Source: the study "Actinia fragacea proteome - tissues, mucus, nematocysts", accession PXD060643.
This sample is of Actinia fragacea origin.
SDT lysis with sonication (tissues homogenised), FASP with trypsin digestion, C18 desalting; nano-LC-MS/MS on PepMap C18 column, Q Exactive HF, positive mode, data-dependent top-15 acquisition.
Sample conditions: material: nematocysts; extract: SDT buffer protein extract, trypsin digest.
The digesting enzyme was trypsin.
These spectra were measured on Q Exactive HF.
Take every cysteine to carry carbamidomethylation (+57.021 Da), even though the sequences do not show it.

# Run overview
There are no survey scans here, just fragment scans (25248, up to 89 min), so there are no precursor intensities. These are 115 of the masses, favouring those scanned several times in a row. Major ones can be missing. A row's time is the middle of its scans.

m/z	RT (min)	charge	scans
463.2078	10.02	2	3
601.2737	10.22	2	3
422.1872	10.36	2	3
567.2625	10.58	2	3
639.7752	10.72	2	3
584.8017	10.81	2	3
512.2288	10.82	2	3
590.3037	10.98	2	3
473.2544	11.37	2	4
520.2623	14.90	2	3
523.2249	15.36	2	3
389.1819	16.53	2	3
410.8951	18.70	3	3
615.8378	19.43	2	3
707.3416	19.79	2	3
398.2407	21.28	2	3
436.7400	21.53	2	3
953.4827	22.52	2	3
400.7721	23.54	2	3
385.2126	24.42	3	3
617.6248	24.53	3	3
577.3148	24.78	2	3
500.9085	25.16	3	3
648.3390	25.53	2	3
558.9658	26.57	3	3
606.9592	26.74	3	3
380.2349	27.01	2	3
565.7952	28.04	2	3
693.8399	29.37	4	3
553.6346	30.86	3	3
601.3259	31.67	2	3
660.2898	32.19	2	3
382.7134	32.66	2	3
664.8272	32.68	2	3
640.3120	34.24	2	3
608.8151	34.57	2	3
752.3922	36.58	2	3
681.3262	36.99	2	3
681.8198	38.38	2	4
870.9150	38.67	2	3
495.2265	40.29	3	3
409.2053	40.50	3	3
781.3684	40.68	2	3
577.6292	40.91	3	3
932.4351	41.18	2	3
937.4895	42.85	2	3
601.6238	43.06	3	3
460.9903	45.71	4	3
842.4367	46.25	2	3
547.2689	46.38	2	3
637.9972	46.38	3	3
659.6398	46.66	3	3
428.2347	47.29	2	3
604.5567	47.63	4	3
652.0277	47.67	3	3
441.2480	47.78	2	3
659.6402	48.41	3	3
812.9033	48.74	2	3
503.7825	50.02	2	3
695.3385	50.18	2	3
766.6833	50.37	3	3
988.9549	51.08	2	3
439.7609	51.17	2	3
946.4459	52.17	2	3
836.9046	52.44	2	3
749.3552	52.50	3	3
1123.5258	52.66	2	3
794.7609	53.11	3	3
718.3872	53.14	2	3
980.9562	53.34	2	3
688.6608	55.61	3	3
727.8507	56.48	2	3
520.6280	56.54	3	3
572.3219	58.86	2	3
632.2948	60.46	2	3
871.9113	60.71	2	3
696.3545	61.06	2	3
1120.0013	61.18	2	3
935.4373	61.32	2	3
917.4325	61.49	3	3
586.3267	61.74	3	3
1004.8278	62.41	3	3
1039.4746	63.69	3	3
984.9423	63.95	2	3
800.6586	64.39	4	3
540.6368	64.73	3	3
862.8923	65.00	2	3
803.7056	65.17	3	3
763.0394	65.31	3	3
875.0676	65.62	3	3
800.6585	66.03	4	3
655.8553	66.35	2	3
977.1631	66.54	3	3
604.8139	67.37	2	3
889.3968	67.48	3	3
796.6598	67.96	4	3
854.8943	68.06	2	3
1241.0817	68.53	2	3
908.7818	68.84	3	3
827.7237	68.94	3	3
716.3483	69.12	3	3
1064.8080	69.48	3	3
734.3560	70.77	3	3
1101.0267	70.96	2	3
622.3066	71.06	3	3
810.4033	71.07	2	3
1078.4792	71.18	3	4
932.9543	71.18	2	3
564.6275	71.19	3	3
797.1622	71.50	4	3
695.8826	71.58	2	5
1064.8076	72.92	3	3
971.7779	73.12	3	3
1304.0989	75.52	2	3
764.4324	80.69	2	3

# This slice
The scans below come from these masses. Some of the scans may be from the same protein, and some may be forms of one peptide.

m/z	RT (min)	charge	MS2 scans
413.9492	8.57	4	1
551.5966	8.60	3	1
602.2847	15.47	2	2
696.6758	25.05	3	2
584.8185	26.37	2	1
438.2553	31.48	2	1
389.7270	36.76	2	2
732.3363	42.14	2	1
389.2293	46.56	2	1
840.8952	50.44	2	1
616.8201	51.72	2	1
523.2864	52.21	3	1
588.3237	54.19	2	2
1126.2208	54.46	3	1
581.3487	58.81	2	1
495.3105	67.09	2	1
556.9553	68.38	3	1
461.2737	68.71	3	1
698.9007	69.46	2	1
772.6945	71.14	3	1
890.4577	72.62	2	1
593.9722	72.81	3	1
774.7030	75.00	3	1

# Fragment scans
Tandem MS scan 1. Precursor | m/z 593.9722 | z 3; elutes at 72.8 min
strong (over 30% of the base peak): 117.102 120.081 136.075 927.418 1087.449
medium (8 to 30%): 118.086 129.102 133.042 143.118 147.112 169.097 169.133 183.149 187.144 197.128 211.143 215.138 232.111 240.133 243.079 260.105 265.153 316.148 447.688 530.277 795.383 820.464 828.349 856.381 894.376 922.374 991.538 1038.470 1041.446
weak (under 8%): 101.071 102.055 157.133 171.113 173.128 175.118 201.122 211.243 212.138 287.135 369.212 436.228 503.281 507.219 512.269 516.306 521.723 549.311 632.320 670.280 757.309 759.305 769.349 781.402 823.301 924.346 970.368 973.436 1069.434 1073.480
Interpretation: TLSLDIVDQYENLEK, 99%
Protein: Alanine--glyoxylate aminotransferase (LOC116301113, A0A6P8IH56, Actinia tenebrosa)
Ions assigned:
m/z 101.071: imm. Q
m/z 102.055: imm. E
m/z 129.102: y1-H2O
m/z 136.075: imm. Y
m/z 147.112: y1
m/z 187.144: a2
m/z 197.128: b2-H2O
m/z 215.138: b2
m/z 503.281: y4
m/z 512.269: b5-H2O
m/z 530.277: b5
m/z 632.320: y5
m/z 795.383: y6
m/z 1038.470: y8

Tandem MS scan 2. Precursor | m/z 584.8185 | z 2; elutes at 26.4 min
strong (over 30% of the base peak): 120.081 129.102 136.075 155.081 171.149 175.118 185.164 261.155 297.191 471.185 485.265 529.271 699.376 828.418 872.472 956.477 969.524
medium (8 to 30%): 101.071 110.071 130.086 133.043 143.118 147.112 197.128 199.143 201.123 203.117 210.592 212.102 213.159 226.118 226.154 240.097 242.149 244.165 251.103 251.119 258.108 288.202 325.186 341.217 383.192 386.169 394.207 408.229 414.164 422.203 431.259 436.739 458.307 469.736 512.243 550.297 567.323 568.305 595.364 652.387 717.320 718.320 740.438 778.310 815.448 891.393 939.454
Interpretation: VIQEGIPQER, 99%
Protein: Presequence protease, mitochondrial (LOC116298996, A0A6P8I4G8, Actinia tenebrosa)
Ions assigned:
m/z 101.071: imm. Q
m/z 175.118: y1
m/z 185.164: a2
m/z 213.159: b2
m/z 341.217: b3
m/z 469.736: y8-H2O^2
m/z 512.243: y4-NH3
m/z 529.271: y4
m/z 699.376: y6
m/z 828.418: y7
m/z 939.454: y8-NH3
m/z 956.477: y8

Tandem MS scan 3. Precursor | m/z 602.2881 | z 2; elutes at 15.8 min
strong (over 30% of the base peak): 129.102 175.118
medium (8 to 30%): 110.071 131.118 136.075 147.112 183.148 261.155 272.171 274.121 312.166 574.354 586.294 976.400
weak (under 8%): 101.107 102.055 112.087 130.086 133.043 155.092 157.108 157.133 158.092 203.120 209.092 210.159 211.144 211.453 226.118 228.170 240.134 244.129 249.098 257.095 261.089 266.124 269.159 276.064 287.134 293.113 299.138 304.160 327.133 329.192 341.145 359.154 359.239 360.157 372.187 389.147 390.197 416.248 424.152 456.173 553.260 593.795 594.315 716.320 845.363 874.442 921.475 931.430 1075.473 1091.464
Interpretation: KVMEYYENK, 99%
Protein: Universal stress protein A-like protein (LOC116304091, A0A6P8IRU8, Actinia tenebrosa)
Ions assigned:
m/z 101.107: a1
m/z 102.055: imm. E
m/z 129.102: y1-H2O
m/z 130.086: y1-NH3
m/z 136.075: imm. Y
m/z 147.112: y1
m/z 210.159: b2-H2O
m/z 211.144: b2-NH3
m/z 228.170: b2
m/z 244.129: y2-NH3
m/z 261.155: y2
m/z 360.157: int. VME
m/z 372.187: y3-H2O
m/z 390.197: y3
m/z 424.152: int. MEY
m/z 456.173: int. EYY
m/z 553.260: y4
m/z 716.320: y5
m/z 845.363: y6
m/z 976.400: y7
m/z 1075.473: y8

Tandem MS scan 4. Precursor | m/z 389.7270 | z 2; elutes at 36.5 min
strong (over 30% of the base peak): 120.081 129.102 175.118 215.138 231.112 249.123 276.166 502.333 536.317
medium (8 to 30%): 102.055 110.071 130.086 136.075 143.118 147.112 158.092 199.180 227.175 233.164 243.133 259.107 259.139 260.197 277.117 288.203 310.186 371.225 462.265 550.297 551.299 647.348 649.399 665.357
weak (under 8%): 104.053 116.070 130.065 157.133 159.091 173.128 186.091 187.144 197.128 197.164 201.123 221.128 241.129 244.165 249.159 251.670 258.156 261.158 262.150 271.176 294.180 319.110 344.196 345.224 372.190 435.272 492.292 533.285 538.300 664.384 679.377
Interpretation: unassigned

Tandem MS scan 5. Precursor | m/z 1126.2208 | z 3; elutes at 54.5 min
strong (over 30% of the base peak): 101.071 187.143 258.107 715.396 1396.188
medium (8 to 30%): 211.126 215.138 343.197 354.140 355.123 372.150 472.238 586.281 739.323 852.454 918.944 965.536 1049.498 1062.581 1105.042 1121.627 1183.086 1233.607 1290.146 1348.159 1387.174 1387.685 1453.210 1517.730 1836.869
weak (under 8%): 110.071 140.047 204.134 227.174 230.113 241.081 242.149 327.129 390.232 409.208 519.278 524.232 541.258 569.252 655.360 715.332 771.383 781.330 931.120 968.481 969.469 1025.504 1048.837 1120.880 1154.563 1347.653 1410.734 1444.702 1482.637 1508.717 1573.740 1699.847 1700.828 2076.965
Interpretation: TLQENPDLTGVCIVHCETSTGVIHPVESVGK, 99%
Protein: Alanine--glyoxylate aminotransferase (LOC116301113, A0A6P8IH56, Actinia tenebrosa)
Ions assigned:
m/z 101.071: imm. Q
m/z 110.071: imm. H
m/z 187.143: a2
m/z 204.134: y2
m/z 215.138: b2
m/z 230.113: int. QE-CO
m/z 242.149: int. LQ
m/z 258.107: int. QE
m/z 327.129: int. NPD
m/z 343.197: b3
m/z 354.140: int. QEN-H2O
m/z 372.150: int. QEN
m/z 390.232: y4
m/z 472.238: b4
m/z 519.278: y5
m/z 569.252: b5-NH3
m/z 586.281: b5
m/z 655.360: y13^2
m/z 715.396: y7
m/z 781.330: b7-NH3
m/z 852.454: y8
m/z 918.944: y17^2
m/z 965.536: y9
m/z 968.481: y18^2
m/z 1105.042: y20^2
m/z 1121.627: y11
m/z 1154.563: y21^2
m/z 1183.086: y22^2
m/z 1233.607: y23^2
m/z 1290.146: y24^2
m/z 1347.653: y25^2
m/z 1348.159: y25^2 isotope
m/z 1387.174: y26-H2O^2
m/z 1387.685: y26-NH3^2
m/z 1396.188: y26^2
m/z 1444.702: y27-NH3^2
m/z 1453.210: y27^2
m/z 1508.717: y28-H2O^2
m/z 1517.730: y28^2
m/z 1699.847: y16
m/z 1836.869: y17

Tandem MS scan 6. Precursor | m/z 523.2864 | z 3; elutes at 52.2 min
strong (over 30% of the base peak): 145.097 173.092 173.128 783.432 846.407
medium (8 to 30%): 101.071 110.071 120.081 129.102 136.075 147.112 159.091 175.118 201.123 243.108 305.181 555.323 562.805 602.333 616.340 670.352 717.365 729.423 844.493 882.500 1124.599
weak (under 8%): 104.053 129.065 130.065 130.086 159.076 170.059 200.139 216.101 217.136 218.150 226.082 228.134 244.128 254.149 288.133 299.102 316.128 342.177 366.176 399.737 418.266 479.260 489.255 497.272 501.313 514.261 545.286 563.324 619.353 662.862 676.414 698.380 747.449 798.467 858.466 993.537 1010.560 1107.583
Interpretation: TAASLNQVLDHLSAK, 99%
Protein: non-specific serine/threonine protein kinase (LOC116293636, A0A6P8HKP4, Actinia tenebrosa)
Ions assigned:
m/z 101.071: imm. Q
m/z 110.071: imm. H
m/z 129.102: y1-H2O
m/z 130.086: y1-NH3
m/z 145.097: a2
m/z 147.112: y1
m/z 159.076: int. AS
m/z 173.092: b2
m/z 200.139: y2-H2O
m/z 201.123: y2-NH3
m/z 218.150: y2
m/z 228.134: int. LN
m/z 243.108: int. NQ
m/z 244.128: b3
m/z 305.181: y3
m/z 342.177: int. NQV
m/z 366.176: int. LDH
m/z 418.266: y4
m/z 479.260: int. LDHL
m/z 497.272: y9-NH3^2
m/z 555.323: y5
m/z 562.805: y10^2
m/z 619.353: y11^2
m/z 662.862: y12^2
m/z 670.352: y6
m/z 698.380: y13^2
m/z 783.432: y7
m/z 882.500: y8
m/z 993.537: y9-NH3
m/z 1010.560: y9
m/z 1107.583: y10-NH3
m/z 1124.599: y10

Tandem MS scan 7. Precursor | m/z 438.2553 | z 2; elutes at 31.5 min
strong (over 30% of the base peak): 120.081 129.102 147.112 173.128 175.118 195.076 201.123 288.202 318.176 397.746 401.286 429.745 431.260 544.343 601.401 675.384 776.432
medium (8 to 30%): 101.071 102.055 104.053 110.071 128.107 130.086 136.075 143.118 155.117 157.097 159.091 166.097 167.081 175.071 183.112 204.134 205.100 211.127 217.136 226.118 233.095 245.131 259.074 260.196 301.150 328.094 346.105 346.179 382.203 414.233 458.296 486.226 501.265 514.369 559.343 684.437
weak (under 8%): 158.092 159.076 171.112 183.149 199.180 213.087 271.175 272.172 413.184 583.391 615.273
Interpretation: VTMLLNGK, 99%
Protein: non-specific serine/threonine protein kinase (LOC116293636, A0A6P8HKP4, Actinia tenebrosa)
Ions assigned:
m/z 104.053: imm. M
m/z 129.102: y1-H2O
m/z 130.086: y1-NH3
m/z 147.112: y1
m/z 173.128: a2
m/z 183.112: b2-H2O
m/z 201.123: b2
m/z 204.134: y2
m/z 301.150: y3-NH3
m/z 318.176: y3
m/z 346.179: int. TML
m/z 414.233: y4-NH3
m/z 431.260: y4
m/z 544.343: y5
m/z 675.384: y6
m/z 776.432: y7

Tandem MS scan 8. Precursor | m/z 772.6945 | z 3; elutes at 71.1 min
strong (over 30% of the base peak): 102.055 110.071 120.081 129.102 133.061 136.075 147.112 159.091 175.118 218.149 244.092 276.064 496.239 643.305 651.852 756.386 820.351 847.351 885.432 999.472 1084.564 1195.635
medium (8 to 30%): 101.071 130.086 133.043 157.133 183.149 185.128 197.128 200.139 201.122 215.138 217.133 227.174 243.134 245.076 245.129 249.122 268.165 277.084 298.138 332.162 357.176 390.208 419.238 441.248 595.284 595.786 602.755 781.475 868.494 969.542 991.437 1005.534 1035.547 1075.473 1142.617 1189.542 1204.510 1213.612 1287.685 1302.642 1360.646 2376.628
Interpretation: DCISKQDVEEINELFYDAK, 99%
Protein: RuvB-like helicase (LOC116289581, A0A6P8HIC3, Actinia tenebrosa)
Ions assigned:
m/z 101.071: imm. Q
m/z 102.055: imm. E
m/z 120.081: imm. F
m/z 129.102: y1-H2O
m/z 130.086: y1-NH3
m/z 133.043: imm. C(cam)
m/z 136.075: imm. Y
m/z 147.112: y1
m/z 200.139: y2-H2O
m/z 201.122: y2-NH3
m/z 218.149: y2
m/z 276.064: b2
m/z 357.176: int. EIN
m/z 496.239: y4
m/z 602.755: b10^2
m/z 643.305: y5
m/z 756.386: y6
m/z 847.351: b7
m/z 885.432: y7
m/z 999.472: y8
m/z 1075.473: b9
m/z 1204.510: b10
Likely co-fragmented peptide: AIM[+15.9949]EDTGGLSLFFK (2+), giving b2 185.128, b3 332.162, y3 441.248, y8 868.494, y9 969.542, b10 991.437, y10 1084.564, y11 1213.612, y12 1360.646

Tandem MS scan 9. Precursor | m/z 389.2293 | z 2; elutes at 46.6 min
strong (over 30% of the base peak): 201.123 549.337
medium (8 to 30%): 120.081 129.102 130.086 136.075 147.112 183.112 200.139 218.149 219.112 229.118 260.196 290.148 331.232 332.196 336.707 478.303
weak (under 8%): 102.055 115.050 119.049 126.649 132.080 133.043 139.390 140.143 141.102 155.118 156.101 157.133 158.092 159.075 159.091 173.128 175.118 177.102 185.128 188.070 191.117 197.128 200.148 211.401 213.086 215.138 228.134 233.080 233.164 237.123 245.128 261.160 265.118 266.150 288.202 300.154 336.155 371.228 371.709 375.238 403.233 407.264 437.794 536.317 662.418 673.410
Interpretation: DIAFLAK, 99%
Protein: Uncharacterized protein YMR196W-like isoform X1 (LOC116293963, A0A6P8HXD4, Actinia tenebrosa)
Ions assigned:
m/z 120.081: imm. F
m/z 129.102: y1-H2O
m/z 130.086: y1-NH3
m/z 147.112: y1
m/z 157.133: int. IA-CO
m/z 185.128: int. IA
m/z 191.117: int. AF-CO
m/z 200.139: y2-H2O
m/z 201.123: a2
m/z 218.149: y2
m/z 219.112: int. AF
m/z 229.118: b2
m/z 233.164: int. FL-CO
m/z 261.160: int. FL
m/z 300.154: b3
m/z 331.232: y3
m/z 332.196: int. IAF
m/z 403.233: int. AFLA
m/z 478.303: y4
m/z 549.337: y5
m/z 662.418: y6

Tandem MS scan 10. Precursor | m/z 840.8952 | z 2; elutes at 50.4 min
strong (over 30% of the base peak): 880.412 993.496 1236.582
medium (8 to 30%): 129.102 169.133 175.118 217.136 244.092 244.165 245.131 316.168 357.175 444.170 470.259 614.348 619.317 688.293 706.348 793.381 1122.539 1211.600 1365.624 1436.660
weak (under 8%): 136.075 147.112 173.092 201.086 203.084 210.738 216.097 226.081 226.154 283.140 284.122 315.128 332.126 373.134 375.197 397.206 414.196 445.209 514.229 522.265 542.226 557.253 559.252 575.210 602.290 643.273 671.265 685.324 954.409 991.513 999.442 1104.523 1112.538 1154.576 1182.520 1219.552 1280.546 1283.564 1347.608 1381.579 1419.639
Interpretation: LMAENEISSSPFAER, 99%
Protein: Uncharacterized protein YMR196W-like isoform X1 (LOC116293963, A0A6P8HXD4, Actinia tenebrosa)
Ions assigned:
m/z 173.092: int. AE-CO
m/z 175.118: y1
m/z 201.086: int. AE
m/z 203.084: int. MA
m/z 216.097: int. EN-CO
m/z 217.136: a2
m/z 226.081: int. EN-H2O
m/z 244.092: int. EN
m/z 245.131: b2
m/z 315.128: int. AEN
m/z 316.168: b3
m/z 332.126: int. MAE
m/z 357.175: int. NEI
m/z 373.134: int. ENE
m/z 375.197: y3
m/z 444.170: int. AENE
m/z 445.209: b4
m/z 522.265: y4
m/z 542.226: b5-NH3
m/z 559.252: b5
m/z 602.290: y5-NH3
m/z 619.317: y5
m/z 671.265: b6-NH3
m/z 688.293: b6
m/z 706.348: y6
m/z 793.381: y7
m/z 880.412: y8
m/z 993.496: y9
m/z 1104.523: y10-H2O
m/z 1122.539: y10
m/z 1219.552: y11-NH3
m/z 1236.582: y11
m/z 1347.608: y12-H2O
m/z 1365.624: y12
m/z 1419.639: y13-NH3
m/z 1436.660: y13
Likely co-fragmented peptide: GLNELYGHDLVPEPK (2+), giving y1 147.112, y2 244.165, b4 414.196, y4 470.259, y9 991.513, b10 1112.538, y10 1154.576, b11 1211.600

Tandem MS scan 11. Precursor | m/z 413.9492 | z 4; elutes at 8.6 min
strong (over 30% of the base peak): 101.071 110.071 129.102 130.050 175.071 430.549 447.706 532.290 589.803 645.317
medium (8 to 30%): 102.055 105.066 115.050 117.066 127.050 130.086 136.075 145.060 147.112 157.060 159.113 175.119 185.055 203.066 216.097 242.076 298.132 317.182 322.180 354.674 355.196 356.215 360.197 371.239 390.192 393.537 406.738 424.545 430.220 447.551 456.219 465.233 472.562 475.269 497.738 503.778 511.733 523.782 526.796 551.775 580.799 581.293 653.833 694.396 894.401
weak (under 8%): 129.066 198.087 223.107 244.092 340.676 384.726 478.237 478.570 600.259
Interpretation: DSGSQDGGHTPSRPVR, 99%
Protein: non-specific serine/threonine protein kinase (LOC116293636, A0A6P8HKP4, Actinia tenebrosa)
Ions assigned:
m/z 101.071: imm. Q
m/z 110.071: imm. H
m/z 115.050: int. GG
m/z 117.066: int. SG-CO
m/z 127.050: int. SG-H2O
m/z 145.060: int. SG
m/z 175.071: a2
m/z 175.119: y1
m/z 185.055: b2-H2O
m/z 198.087: int. SQ-H2O
m/z 203.066: b2
m/z 216.097: int. SQ
m/z 242.076: b3-H2O
m/z 244.092: int. QD
m/z 317.182: y8^3
m/z 355.196: y10^3
m/z 356.215: y6^2
m/z 371.239: y3
m/z 393.537: y11^3
m/z 406.738: y7^2
m/z 465.233: y13^3
m/z 475.269: y8^2
m/z 503.778: y9^2
m/z 532.290: y10^2
m/z 580.799: y11-H2O^2
m/z 581.293: y11-NH3^2
m/z 589.803: y11^2
m/z 645.317: y12-NH3^2
m/z 653.833: y12^2
m/z 694.396: y6-NH3

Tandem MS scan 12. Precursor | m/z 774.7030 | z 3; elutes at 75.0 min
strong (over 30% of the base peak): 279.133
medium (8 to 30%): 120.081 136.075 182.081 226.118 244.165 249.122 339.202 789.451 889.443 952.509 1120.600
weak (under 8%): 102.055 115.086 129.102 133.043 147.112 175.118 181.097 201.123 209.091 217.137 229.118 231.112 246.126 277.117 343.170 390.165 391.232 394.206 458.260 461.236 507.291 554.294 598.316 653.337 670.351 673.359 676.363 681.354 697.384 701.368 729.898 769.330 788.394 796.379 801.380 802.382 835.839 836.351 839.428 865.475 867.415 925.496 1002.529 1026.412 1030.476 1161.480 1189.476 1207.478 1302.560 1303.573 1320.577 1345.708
Interpretation: EFLDDTHEGYIITSFYFPK, 99%
Protein: Alanine--glyoxylate aminotransferase (LOC116301113, A0A6P8IH56, Actinia tenebrosa)
Ions assigned:
m/z 102.055: a1
m/z 120.081: imm. F
m/z 129.102: y1-H2O
m/z 136.075: imm. Y
m/z 147.112: y1
m/z 244.165: y2
m/z 249.122: a2
m/z 277.117: b2
m/z 391.232: y3
m/z 554.294: y4
m/z 701.368: y5
m/z 788.394: y6
m/z 889.443: y7
m/z 1002.529: y8
m/z 1026.412: b9-H2O
m/z 1189.476: b10-H2O
m/z 1207.478: b10
m/z 1302.560: b11-H2O
m/z 1303.573: b11-H2O isotope
m/z 1320.577: b11

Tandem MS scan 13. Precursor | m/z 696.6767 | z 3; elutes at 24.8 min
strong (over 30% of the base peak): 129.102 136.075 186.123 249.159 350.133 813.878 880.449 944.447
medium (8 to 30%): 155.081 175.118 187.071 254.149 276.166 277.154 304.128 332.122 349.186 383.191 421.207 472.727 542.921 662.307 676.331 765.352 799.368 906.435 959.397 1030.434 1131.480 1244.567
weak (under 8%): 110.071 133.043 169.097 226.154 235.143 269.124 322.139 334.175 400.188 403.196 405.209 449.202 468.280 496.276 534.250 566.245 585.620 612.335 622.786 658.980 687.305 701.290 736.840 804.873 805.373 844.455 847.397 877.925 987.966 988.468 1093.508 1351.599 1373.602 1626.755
Interpretation: not identified

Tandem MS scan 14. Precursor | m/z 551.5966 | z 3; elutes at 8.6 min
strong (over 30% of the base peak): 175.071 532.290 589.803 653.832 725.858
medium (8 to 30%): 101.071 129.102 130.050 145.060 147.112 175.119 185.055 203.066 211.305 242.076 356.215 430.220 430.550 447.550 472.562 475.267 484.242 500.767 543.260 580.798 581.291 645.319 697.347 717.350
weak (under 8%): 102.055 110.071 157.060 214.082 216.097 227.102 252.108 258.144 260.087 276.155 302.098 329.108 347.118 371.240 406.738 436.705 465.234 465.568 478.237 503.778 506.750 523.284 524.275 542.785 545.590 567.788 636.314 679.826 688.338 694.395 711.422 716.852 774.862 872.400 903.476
Same neutral mass as scan 11, at another charge and at about the same time. Shared peaks include scan 11's y6^2, y7^2, y8^2, y9^2, y10^2, y11^2, y12^2 and y13^3.
Interpretation: DSGSQDGGHTPSRPVR, 99%
Protein: non-specific serine/threonine protein kinase (LOC116293636, A0A6P8HKP4, Actinia tenebrosa)
Ions assigned:
m/z 101.071: imm. Q
m/z 110.071: imm. H
m/z 145.060: int. SG
m/z 175.071: a2
m/z 175.119: y1
m/z 185.055: b2-H2O
m/z 203.066: b2
m/z 216.097: int. SQ
m/z 242.076: b3-H2O
m/z 252.108: int. GGH
m/z 260.087: b3
m/z 329.108: b4-H2O
m/z 347.118: b4
m/z 356.215: y6^2
m/z 371.240: y3
m/z 406.738: y7^2
m/z 465.234: y13^3
m/z 465.568: y13^3 isotope
m/z 475.267: y8^2
m/z 484.242: y14^3
m/z 503.778: y9^2
m/z 523.284: y10-H2O^2
m/z 532.290: y10^2
m/z 545.590: precursor-H2O^3
m/z 580.798: y11-H2O^2
m/z 581.291: y11-NH3^2
m/z 589.803: y11^2
m/z 645.319: y12-NH3^2
m/z 653.832: y12^2
m/z 688.338: y13-H2O^2
m/z 694.395: y6-NH3
m/z 697.347: y13^2
m/z 711.422: y6
m/z 716.852: y14-H2O^2
m/z 717.350: y14-NH3^2
m/z 725.858: y14^2

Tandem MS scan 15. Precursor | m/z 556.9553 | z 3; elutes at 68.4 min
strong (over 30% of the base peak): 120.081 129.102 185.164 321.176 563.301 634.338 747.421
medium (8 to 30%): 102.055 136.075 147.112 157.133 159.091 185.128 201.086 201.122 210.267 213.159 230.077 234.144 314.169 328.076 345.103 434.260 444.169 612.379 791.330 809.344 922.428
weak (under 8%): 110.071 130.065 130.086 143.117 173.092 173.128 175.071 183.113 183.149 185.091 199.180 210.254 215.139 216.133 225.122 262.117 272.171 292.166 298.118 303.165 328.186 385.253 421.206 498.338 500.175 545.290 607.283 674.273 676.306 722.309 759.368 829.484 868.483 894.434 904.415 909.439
Interpretation: YKEWDSLLAELSSK, 99%
Protein: non-specific serine/threonine protein kinase (LOC116293636, A0A6P8HKP4, Actinia tenebrosa)
Ions assigned:
m/z 102.055: imm. E
m/z 129.102: y1-H2O
m/z 130.086: y1-NH3
m/z 136.075: imm. Y
m/z 147.112: y1
m/z 157.133: int. LA-CO
m/z 159.091: imm. W
m/z 173.092: int. AE-CO
m/z 173.128: int. SL-CO
m/z 175.071: int. SS
m/z 183.113: int. SL-H2O
m/z 185.128: int. LA
m/z 201.086: int. AE
m/z 201.122: int. SL
m/z 216.133: y2-H2O
m/z 234.144: y2
m/z 292.166: b2
m/z 303.165: y3-H2O
m/z 314.169: int. LAE
m/z 321.176: y3
m/z 421.206: b3
m/z 434.260: y4
m/z 545.290: y5-H2O
m/z 563.301: y5
m/z 607.283: b4
m/z 634.338: y6
m/z 722.309: b5
m/z 747.421: y7
m/z 791.330: b6-H2O
m/z 809.344: b6
m/z 894.434: a7
m/z 904.415: b7-H2O
m/z 922.428: b7

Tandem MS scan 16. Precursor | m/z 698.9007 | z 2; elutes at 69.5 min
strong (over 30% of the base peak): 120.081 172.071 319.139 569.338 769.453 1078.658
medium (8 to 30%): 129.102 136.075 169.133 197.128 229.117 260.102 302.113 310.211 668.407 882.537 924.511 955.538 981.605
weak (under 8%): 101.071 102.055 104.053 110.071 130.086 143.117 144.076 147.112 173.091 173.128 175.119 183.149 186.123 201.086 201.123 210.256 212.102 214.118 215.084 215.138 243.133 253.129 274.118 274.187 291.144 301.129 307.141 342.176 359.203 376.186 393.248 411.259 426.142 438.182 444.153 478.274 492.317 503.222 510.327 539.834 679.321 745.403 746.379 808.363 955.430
Interpretation: NGFPVLTVPLPSR, 99%
Protein: Calcium uniporter protein (LOC116296759, A0A6P8I6M9, Actinia tenebrosa)
Ions assigned:
m/z 120.081: imm. F
m/z 144.076: a2
m/z 169.133: int. PV-CO
m/z 172.071: b2
m/z 173.128: int. TV-CO
m/z 175.119: y1
m/z 197.128: int. PV
m/z 201.123: int. TV
m/z 215.138: int. LT
m/z 291.144: a3
m/z 301.129: b3-H2O
m/z 302.113: b3-NH3
m/z 310.211: int. PVL
m/z 319.139: b3
m/z 342.176: y3-NH3
m/z 359.203: y3
m/z 411.259: int. PVLT
m/z 510.327: int. PVLTV
m/z 539.834: y10^2
m/z 569.338: y5
m/z 668.407: y6
m/z 769.453: y7
m/z 882.537: y8
m/z 981.605: y9
m/z 1078.658: y10

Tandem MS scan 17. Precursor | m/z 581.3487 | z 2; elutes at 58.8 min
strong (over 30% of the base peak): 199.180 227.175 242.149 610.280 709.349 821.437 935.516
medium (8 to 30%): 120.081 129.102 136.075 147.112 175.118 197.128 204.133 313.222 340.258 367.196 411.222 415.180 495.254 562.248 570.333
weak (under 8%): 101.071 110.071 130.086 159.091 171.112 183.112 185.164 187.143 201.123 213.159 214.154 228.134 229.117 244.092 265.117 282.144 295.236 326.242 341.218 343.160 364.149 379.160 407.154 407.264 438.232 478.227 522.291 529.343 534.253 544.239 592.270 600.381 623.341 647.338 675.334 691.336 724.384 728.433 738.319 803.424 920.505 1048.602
Interpretation: LLLIVN[+0.9840]GAYGK, 99%
Protein: Alanine--glyoxylate aminotransferase (LOC116301113, A0A6P8IH56, Actinia tenebrosa)
Ions assigned:
m/z 129.102: y1-H2O
m/z 130.086: y1-NH3
m/z 136.075: imm. Y
m/z 147.112: y1
m/z 185.164: int. IV-CO
m/z 199.180: a2
m/z 204.133: y2
m/z 213.159: int. IV
m/z 227.175: b2
m/z 244.092: int. N[+0.9840]GA
m/z 326.242: int. LIV
m/z 340.258: b3
m/z 343.160: int. VN[+0.9840]GA
m/z 367.196: y3
m/z 407.154: int. N[+0.9840]GAY
m/z 438.232: y4
m/z 478.227: y5-NH3
m/z 495.254: y5
m/z 610.280: y6
m/z 709.349: y7
m/z 935.516: y9
m/z 1048.602: y10

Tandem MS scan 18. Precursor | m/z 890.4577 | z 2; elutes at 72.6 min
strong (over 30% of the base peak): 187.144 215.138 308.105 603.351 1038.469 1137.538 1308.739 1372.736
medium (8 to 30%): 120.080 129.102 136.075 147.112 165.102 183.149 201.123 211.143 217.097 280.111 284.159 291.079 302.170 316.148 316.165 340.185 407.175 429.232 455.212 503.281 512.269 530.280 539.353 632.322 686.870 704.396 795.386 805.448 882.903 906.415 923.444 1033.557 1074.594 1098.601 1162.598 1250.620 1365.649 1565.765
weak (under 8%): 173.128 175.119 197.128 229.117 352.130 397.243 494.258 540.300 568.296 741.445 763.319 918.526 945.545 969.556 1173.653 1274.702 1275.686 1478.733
Same neutral mass as scan 1, at another charge and at about the same time. Shared peaks include scan 1's b2, b5, y1, y4, y5, y6 and y8.
Interpretation: TLSLDIVDQYENLEK, 99%
Protein: Alanine--glyoxylate aminotransferase (LOC116301113, A0A6P8IH56, Actinia tenebrosa)
Ions assigned:
m/z 129.102: y1-H2O
m/z 136.075: imm. Y
m/z 147.112: y1
m/z 187.144: a2
m/z 197.128: b2-H2O
m/z 215.138: b2
m/z 284.159: b3-H2O
m/z 302.170: b3
m/z 316.148: int. SLD
m/z 397.243: b4-H2O
m/z 429.232: int. LSLD
m/z 503.281: y4
m/z 512.269: b5-H2O
m/z 530.280: b5
m/z 632.322: y5
m/z 795.386: y6
m/z 906.415: y7-NH3
m/z 923.444: y7
m/z 1038.469: y8
m/z 1137.538: y9
m/z 1250.620: y10
m/z 1365.649: y11
m/z 1478.733: y12
m/z 1565.765: y13

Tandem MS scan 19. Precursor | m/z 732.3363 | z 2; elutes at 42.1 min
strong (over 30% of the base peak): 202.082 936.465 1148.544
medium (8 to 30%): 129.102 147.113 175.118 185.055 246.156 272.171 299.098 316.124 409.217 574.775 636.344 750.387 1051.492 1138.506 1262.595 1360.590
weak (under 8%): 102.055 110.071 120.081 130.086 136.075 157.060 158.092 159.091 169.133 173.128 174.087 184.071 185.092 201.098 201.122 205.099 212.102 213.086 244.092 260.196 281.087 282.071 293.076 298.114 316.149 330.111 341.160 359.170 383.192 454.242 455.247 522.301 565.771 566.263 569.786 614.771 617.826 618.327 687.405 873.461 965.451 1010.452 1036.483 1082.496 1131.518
Interpretation: NSNPDWNNLYAR, 99%
Protein: Uncharacterized protein YMR196W-like isoform X1 (LOC116293963, A0A6P8HXD4, Actinia tenebrosa)
Ions assigned:
m/z 136.075: imm. Y
m/z 158.092: y1-NH3
m/z 159.091: imm. W
m/z 174.087: a2
m/z 175.118: y1
m/z 184.071: b2-H2O
m/z 185.055: b2-NH3
m/z 185.092: int. PD-CO
m/z 202.082: b2
m/z 212.102: int. NP
m/z 213.086: int. PD
m/z 246.156: y2
m/z 298.114: b3-H2O
m/z 299.098: b3-NH3
m/z 316.124: b3
m/z 409.217: y3
m/z 522.301: y4
m/z 565.771: y9-H2O^2
m/z 566.263: y9-NH3^2
m/z 574.775: y9^2
m/z 636.344: y5
m/z 750.387: y6
m/z 936.465: y7
m/z 1051.492: y8
m/z 1131.518: y9-NH3
m/z 1148.544: y9
m/z 1262.595: y10

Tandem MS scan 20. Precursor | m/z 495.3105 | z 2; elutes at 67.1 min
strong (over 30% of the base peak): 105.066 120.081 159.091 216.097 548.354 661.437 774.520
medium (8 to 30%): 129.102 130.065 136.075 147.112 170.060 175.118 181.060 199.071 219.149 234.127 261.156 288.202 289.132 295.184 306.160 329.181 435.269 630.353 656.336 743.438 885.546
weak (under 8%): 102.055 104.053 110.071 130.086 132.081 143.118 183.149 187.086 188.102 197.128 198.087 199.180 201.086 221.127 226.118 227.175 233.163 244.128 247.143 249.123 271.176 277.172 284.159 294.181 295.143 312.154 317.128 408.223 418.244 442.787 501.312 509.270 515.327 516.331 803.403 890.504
Interpretation: SQLLLFLR, 99%
Protein: Uncharacterized protein YMR196W-like isoform X1 (LOC116293963, A0A6P8HXD4, Actinia tenebrosa)
Ions assigned:
m/z 120.081: imm. F
m/z 175.118: y1
m/z 188.102: a2
m/z 198.087: b2-H2O
m/z 199.071: b2-NH3
m/z 199.180: int. LL-CO
m/z 216.097: b2
m/z 227.175: int. LL
m/z 271.176: y2-NH3
m/z 288.202: y2
m/z 312.154: b3-NH3
m/z 329.181: b3
m/z 418.244: y3-NH3
m/z 435.269: y3
m/z 548.354: y4
m/z 661.437: y5
m/z 774.520: y6
m/z 885.546: y7-NH3
Likely co-fragmented peptide: WFFTFNK (2+), giving y1 147.112, y2 261.156, y3 408.223, y4 509.270, y5 656.336, y6 803.403

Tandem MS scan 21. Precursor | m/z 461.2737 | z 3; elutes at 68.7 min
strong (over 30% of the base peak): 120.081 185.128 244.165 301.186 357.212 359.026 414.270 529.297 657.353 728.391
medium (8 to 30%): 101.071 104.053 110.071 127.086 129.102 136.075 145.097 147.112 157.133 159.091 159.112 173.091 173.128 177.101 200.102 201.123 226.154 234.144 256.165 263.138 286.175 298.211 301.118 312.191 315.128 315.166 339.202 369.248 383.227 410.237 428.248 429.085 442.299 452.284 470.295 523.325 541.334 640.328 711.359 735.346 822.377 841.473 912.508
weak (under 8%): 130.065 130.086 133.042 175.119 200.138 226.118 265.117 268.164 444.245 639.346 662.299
Interpretation: TALALAIAQDLGPK, 99%
Protein: RuvB-like helicase (LOC116289581, A0A6P8HIC3, Actinia tenebrosa)
Ions assigned:
m/z 101.071: imm. Q
m/z 129.102: y1-H2O
m/z 130.086: y1-NH3
m/z 145.097: a2
m/z 147.112: y1
m/z 157.133: int. AL-CO
m/z 173.091: b2
m/z 185.128: int. AL
m/z 200.102: int. AQ
m/z 226.154: y2-H2O
m/z 244.165: y2
m/z 256.165: int. ALA
m/z 268.164: b3-H2O
m/z 286.175: b3
m/z 298.211: int. LAL
m/z 301.186: y3
m/z 315.128: int. AQD
m/z 339.202: b4-H2O
m/z 357.212: b4
m/z 369.248: int. ALAL
m/z 414.270: y4
m/z 442.299: a5
m/z 452.284: b5-H2O
m/z 470.295: b5
m/z 523.325: b6-H2O
m/z 529.297: y5
m/z 541.334: b6
m/z 639.346: y6-H2O
m/z 640.328: y6-NH3
m/z 657.353: y6
m/z 711.359: y7-NH3
m/z 728.391: y7
m/z 841.473: y8
m/z 912.508: y9

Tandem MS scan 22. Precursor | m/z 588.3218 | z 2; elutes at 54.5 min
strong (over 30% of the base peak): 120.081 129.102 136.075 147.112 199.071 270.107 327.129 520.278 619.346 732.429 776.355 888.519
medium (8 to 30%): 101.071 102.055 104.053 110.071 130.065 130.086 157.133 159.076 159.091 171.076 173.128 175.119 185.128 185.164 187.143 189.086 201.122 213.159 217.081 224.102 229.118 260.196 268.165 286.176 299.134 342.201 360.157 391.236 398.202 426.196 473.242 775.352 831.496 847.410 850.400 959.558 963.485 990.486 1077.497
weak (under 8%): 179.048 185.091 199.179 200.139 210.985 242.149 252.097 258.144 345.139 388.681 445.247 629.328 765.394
Interpretation: ESAGVIVEMIK, 99%
Protein: RuvB-like helicase (LOC116289581, A0A6P8HIC3, Actinia tenebrosa)
Ions assigned:
m/z 102.055: a1
m/z 104.053: imm. M
m/z 129.102: y1-H2O
m/z 130.086: y1-NH3
m/z 147.112: y1
m/z 159.076: int. SA
m/z 185.164: int. VI-CO
m/z 189.086: a2
m/z 199.071: b2-H2O
m/z 201.122: int. VE-CO
m/z 213.159: int. VI
m/z 217.081: b2
m/z 229.118: int. VE
m/z 260.196: y2
m/z 270.107: b3-H2O
m/z 327.129: b4-H2O
m/z 342.201: int. IVE
m/z 345.139: b4
m/z 360.157: int. VEM
m/z 391.236: y3
m/z 426.196: b5-H2O
m/z 473.242: int. IVEM
m/z 520.278: y4
m/z 619.346: y5
m/z 732.429: y6
m/z 831.496: y7
m/z 888.519: y8
m/z 959.558: y9

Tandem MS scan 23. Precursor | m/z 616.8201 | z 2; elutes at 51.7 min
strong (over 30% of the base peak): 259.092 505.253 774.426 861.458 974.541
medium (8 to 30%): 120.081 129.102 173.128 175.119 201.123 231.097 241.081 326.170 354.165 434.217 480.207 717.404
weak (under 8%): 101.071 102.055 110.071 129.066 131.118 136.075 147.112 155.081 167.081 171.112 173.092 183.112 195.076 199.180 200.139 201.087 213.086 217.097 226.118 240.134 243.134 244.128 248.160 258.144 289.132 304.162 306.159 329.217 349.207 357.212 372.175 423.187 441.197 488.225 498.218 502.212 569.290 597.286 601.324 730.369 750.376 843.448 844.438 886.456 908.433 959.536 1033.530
Interpretation: EEISGVLAQMR, 99%
Protein: 60S ribosomal protein L36 (LOC116291596, A0A6P8HDY7, Actinia tenebrosa)
Ions assigned:
m/z 101.071: imm. Q
m/z 102.055: a1
m/z 173.128: int. IS-CO
m/z 175.119: y1
m/z 183.112: int. IS-H2O
m/z 201.123: int. IS
m/z 226.118: int. SGV-H2O
m/z 231.097: a2
m/z 240.134: int. ISG-H2O
m/z 241.081: b2-H2O
m/z 243.134: int. EI
m/z 244.128: int. SGV
m/z 258.144: int. ISG
m/z 259.092: b2
m/z 289.132: y2-NH3
m/z 306.159: y2
m/z 354.165: b3-H2O
m/z 357.212: int. ISGV
m/z 372.175: b3
m/z 434.217: y3
m/z 441.197: b4-H2O
m/z 488.225: y4-NH3
m/z 498.218: b5-H2O
m/z 505.253: y4
m/z 597.286: b6-H2O
m/z 717.404: y6
m/z 774.426: y7
m/z 843.448: y8-H2O
m/z 844.438: y8-NH3
m/z 861.458: y8
m/z 974.541: y9

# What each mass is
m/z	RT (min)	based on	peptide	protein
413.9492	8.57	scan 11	DSGSQDGGHTPSRPVR	non-specific serine/threonine protein kinase (A0A6P8HKP4)
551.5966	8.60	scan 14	DSGSQDGGHTPSRPVR	non-specific serine/threonine protein kinase (A0A6P8HKP4)
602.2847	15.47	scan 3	KVMEYYENK	Universal stress protein A-like protein (A0A6P8IRU8)
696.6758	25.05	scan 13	not assigned	-
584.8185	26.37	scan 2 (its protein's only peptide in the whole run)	VIQEGIPQER	Presequence protease, mitochondrial (A0A6P8I4G8) (rests on one peptide)
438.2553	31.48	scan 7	VTMLLNGK	non-specific serine/threonine protein kinase (A0A6P8HKP4)
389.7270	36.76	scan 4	not assigned	-
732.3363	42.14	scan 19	NSNPDWNNLYAR	Uncharacterized protein YMR196W-like isoform X1 (A0A6P8HXD4)
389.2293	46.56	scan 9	DIAFLAK	Uncharacterized protein YMR196W-like isoform X1 (A0A6P8HXD4)
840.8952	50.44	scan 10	LMAENEISSSPFAER	Uncharacterized protein YMR196W-like isoform X1 (A0A6P8HXD4)
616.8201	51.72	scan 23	EEISGVLAQMR	60S ribosomal protein L36 (A0A6P8HDY7)
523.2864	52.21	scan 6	TAASLNQVLDHLSAK	non-specific serine/threonine protein kinase (A0A6P8HKP4)
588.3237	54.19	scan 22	ESAGVIVEMIK	RuvB-like helicase (A0A6P8HIC3)
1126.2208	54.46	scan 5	TLQENPDLTGVCIVHCETSTGVIHPVESVGK	Alanine--glyoxylate aminotransferase (A0A6P8IH56)
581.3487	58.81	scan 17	LLLIVN[+0.9840]GAYGK	Alanine--glyoxylate aminotransferase (A0A6P8IH56)
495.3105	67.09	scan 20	SQLLLFLR	Uncharacterized protein YMR196W-like isoform X1 (A0A6P8HXD4)
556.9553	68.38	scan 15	YKEWDSLLAELSSK	non-specific serine/threonine protein kinase (A0A6P8HKP4)
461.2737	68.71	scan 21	TALALAIAQDLGPK	RuvB-like helicase (A0A6P8HIC3)
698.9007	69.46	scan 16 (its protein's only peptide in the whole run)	NGFPVLTVPLPSR	Calcium uniporter protein (A0A6P8I6M9) (rests on one peptide)
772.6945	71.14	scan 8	DCISKQDVEEINELFYDAK	RuvB-like helicase (A0A6P8HIC3)
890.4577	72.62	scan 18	TLSLDIVDQYENLEK	Alanine--glyoxylate aminotransferase (A0A6P8IH56)
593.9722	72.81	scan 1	TLSLDIVDQYENLEK	Alanine--glyoxylate aminotransferase (A0A6P8IH56)
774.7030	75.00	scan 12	EFLDDTHEGYIITSFYFPK	Alanine--glyoxylate aminotransferase (A0A6P8IH56)

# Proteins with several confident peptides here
- Scans 1, 5, 12, 17 and 18: 4 peptides of Alanine--glyoxylate aminotransferase (LOC116301113, A0A6P8IH56, Actinia tenebrosa). These scans cover residues 131-141, 173-203, 270-284 and 338-356 of its 422 residues.
- Scans 6, 7, 11, 14 and 15: 4 peptides of non-specific serine/threonine protein kinase (LOC116293636, A0A6P8HKP4, Actinia tenebrosa). These scans cover residues 70-83, 192-214 and 293-308 of its 1114 residues.
- Scans 8, 21 and 22: 3 peptides of RuvB-like helicase (LOC116289581, A0A6P8HIC3, Actinia tenebrosa). These scans cover residues 47-57, 77-90 and 422-440 of its 455 residues.
- Scans 9, 10, 19 and 20: 4 peptides of Uncharacterized protein YMR196W-like isoform X1 (LOC116293963, A0A6P8HXD4, Actinia tenebrosa). These scans cover residues 370-384, 457-468, 504-511 and 554-560 of its 941 residues.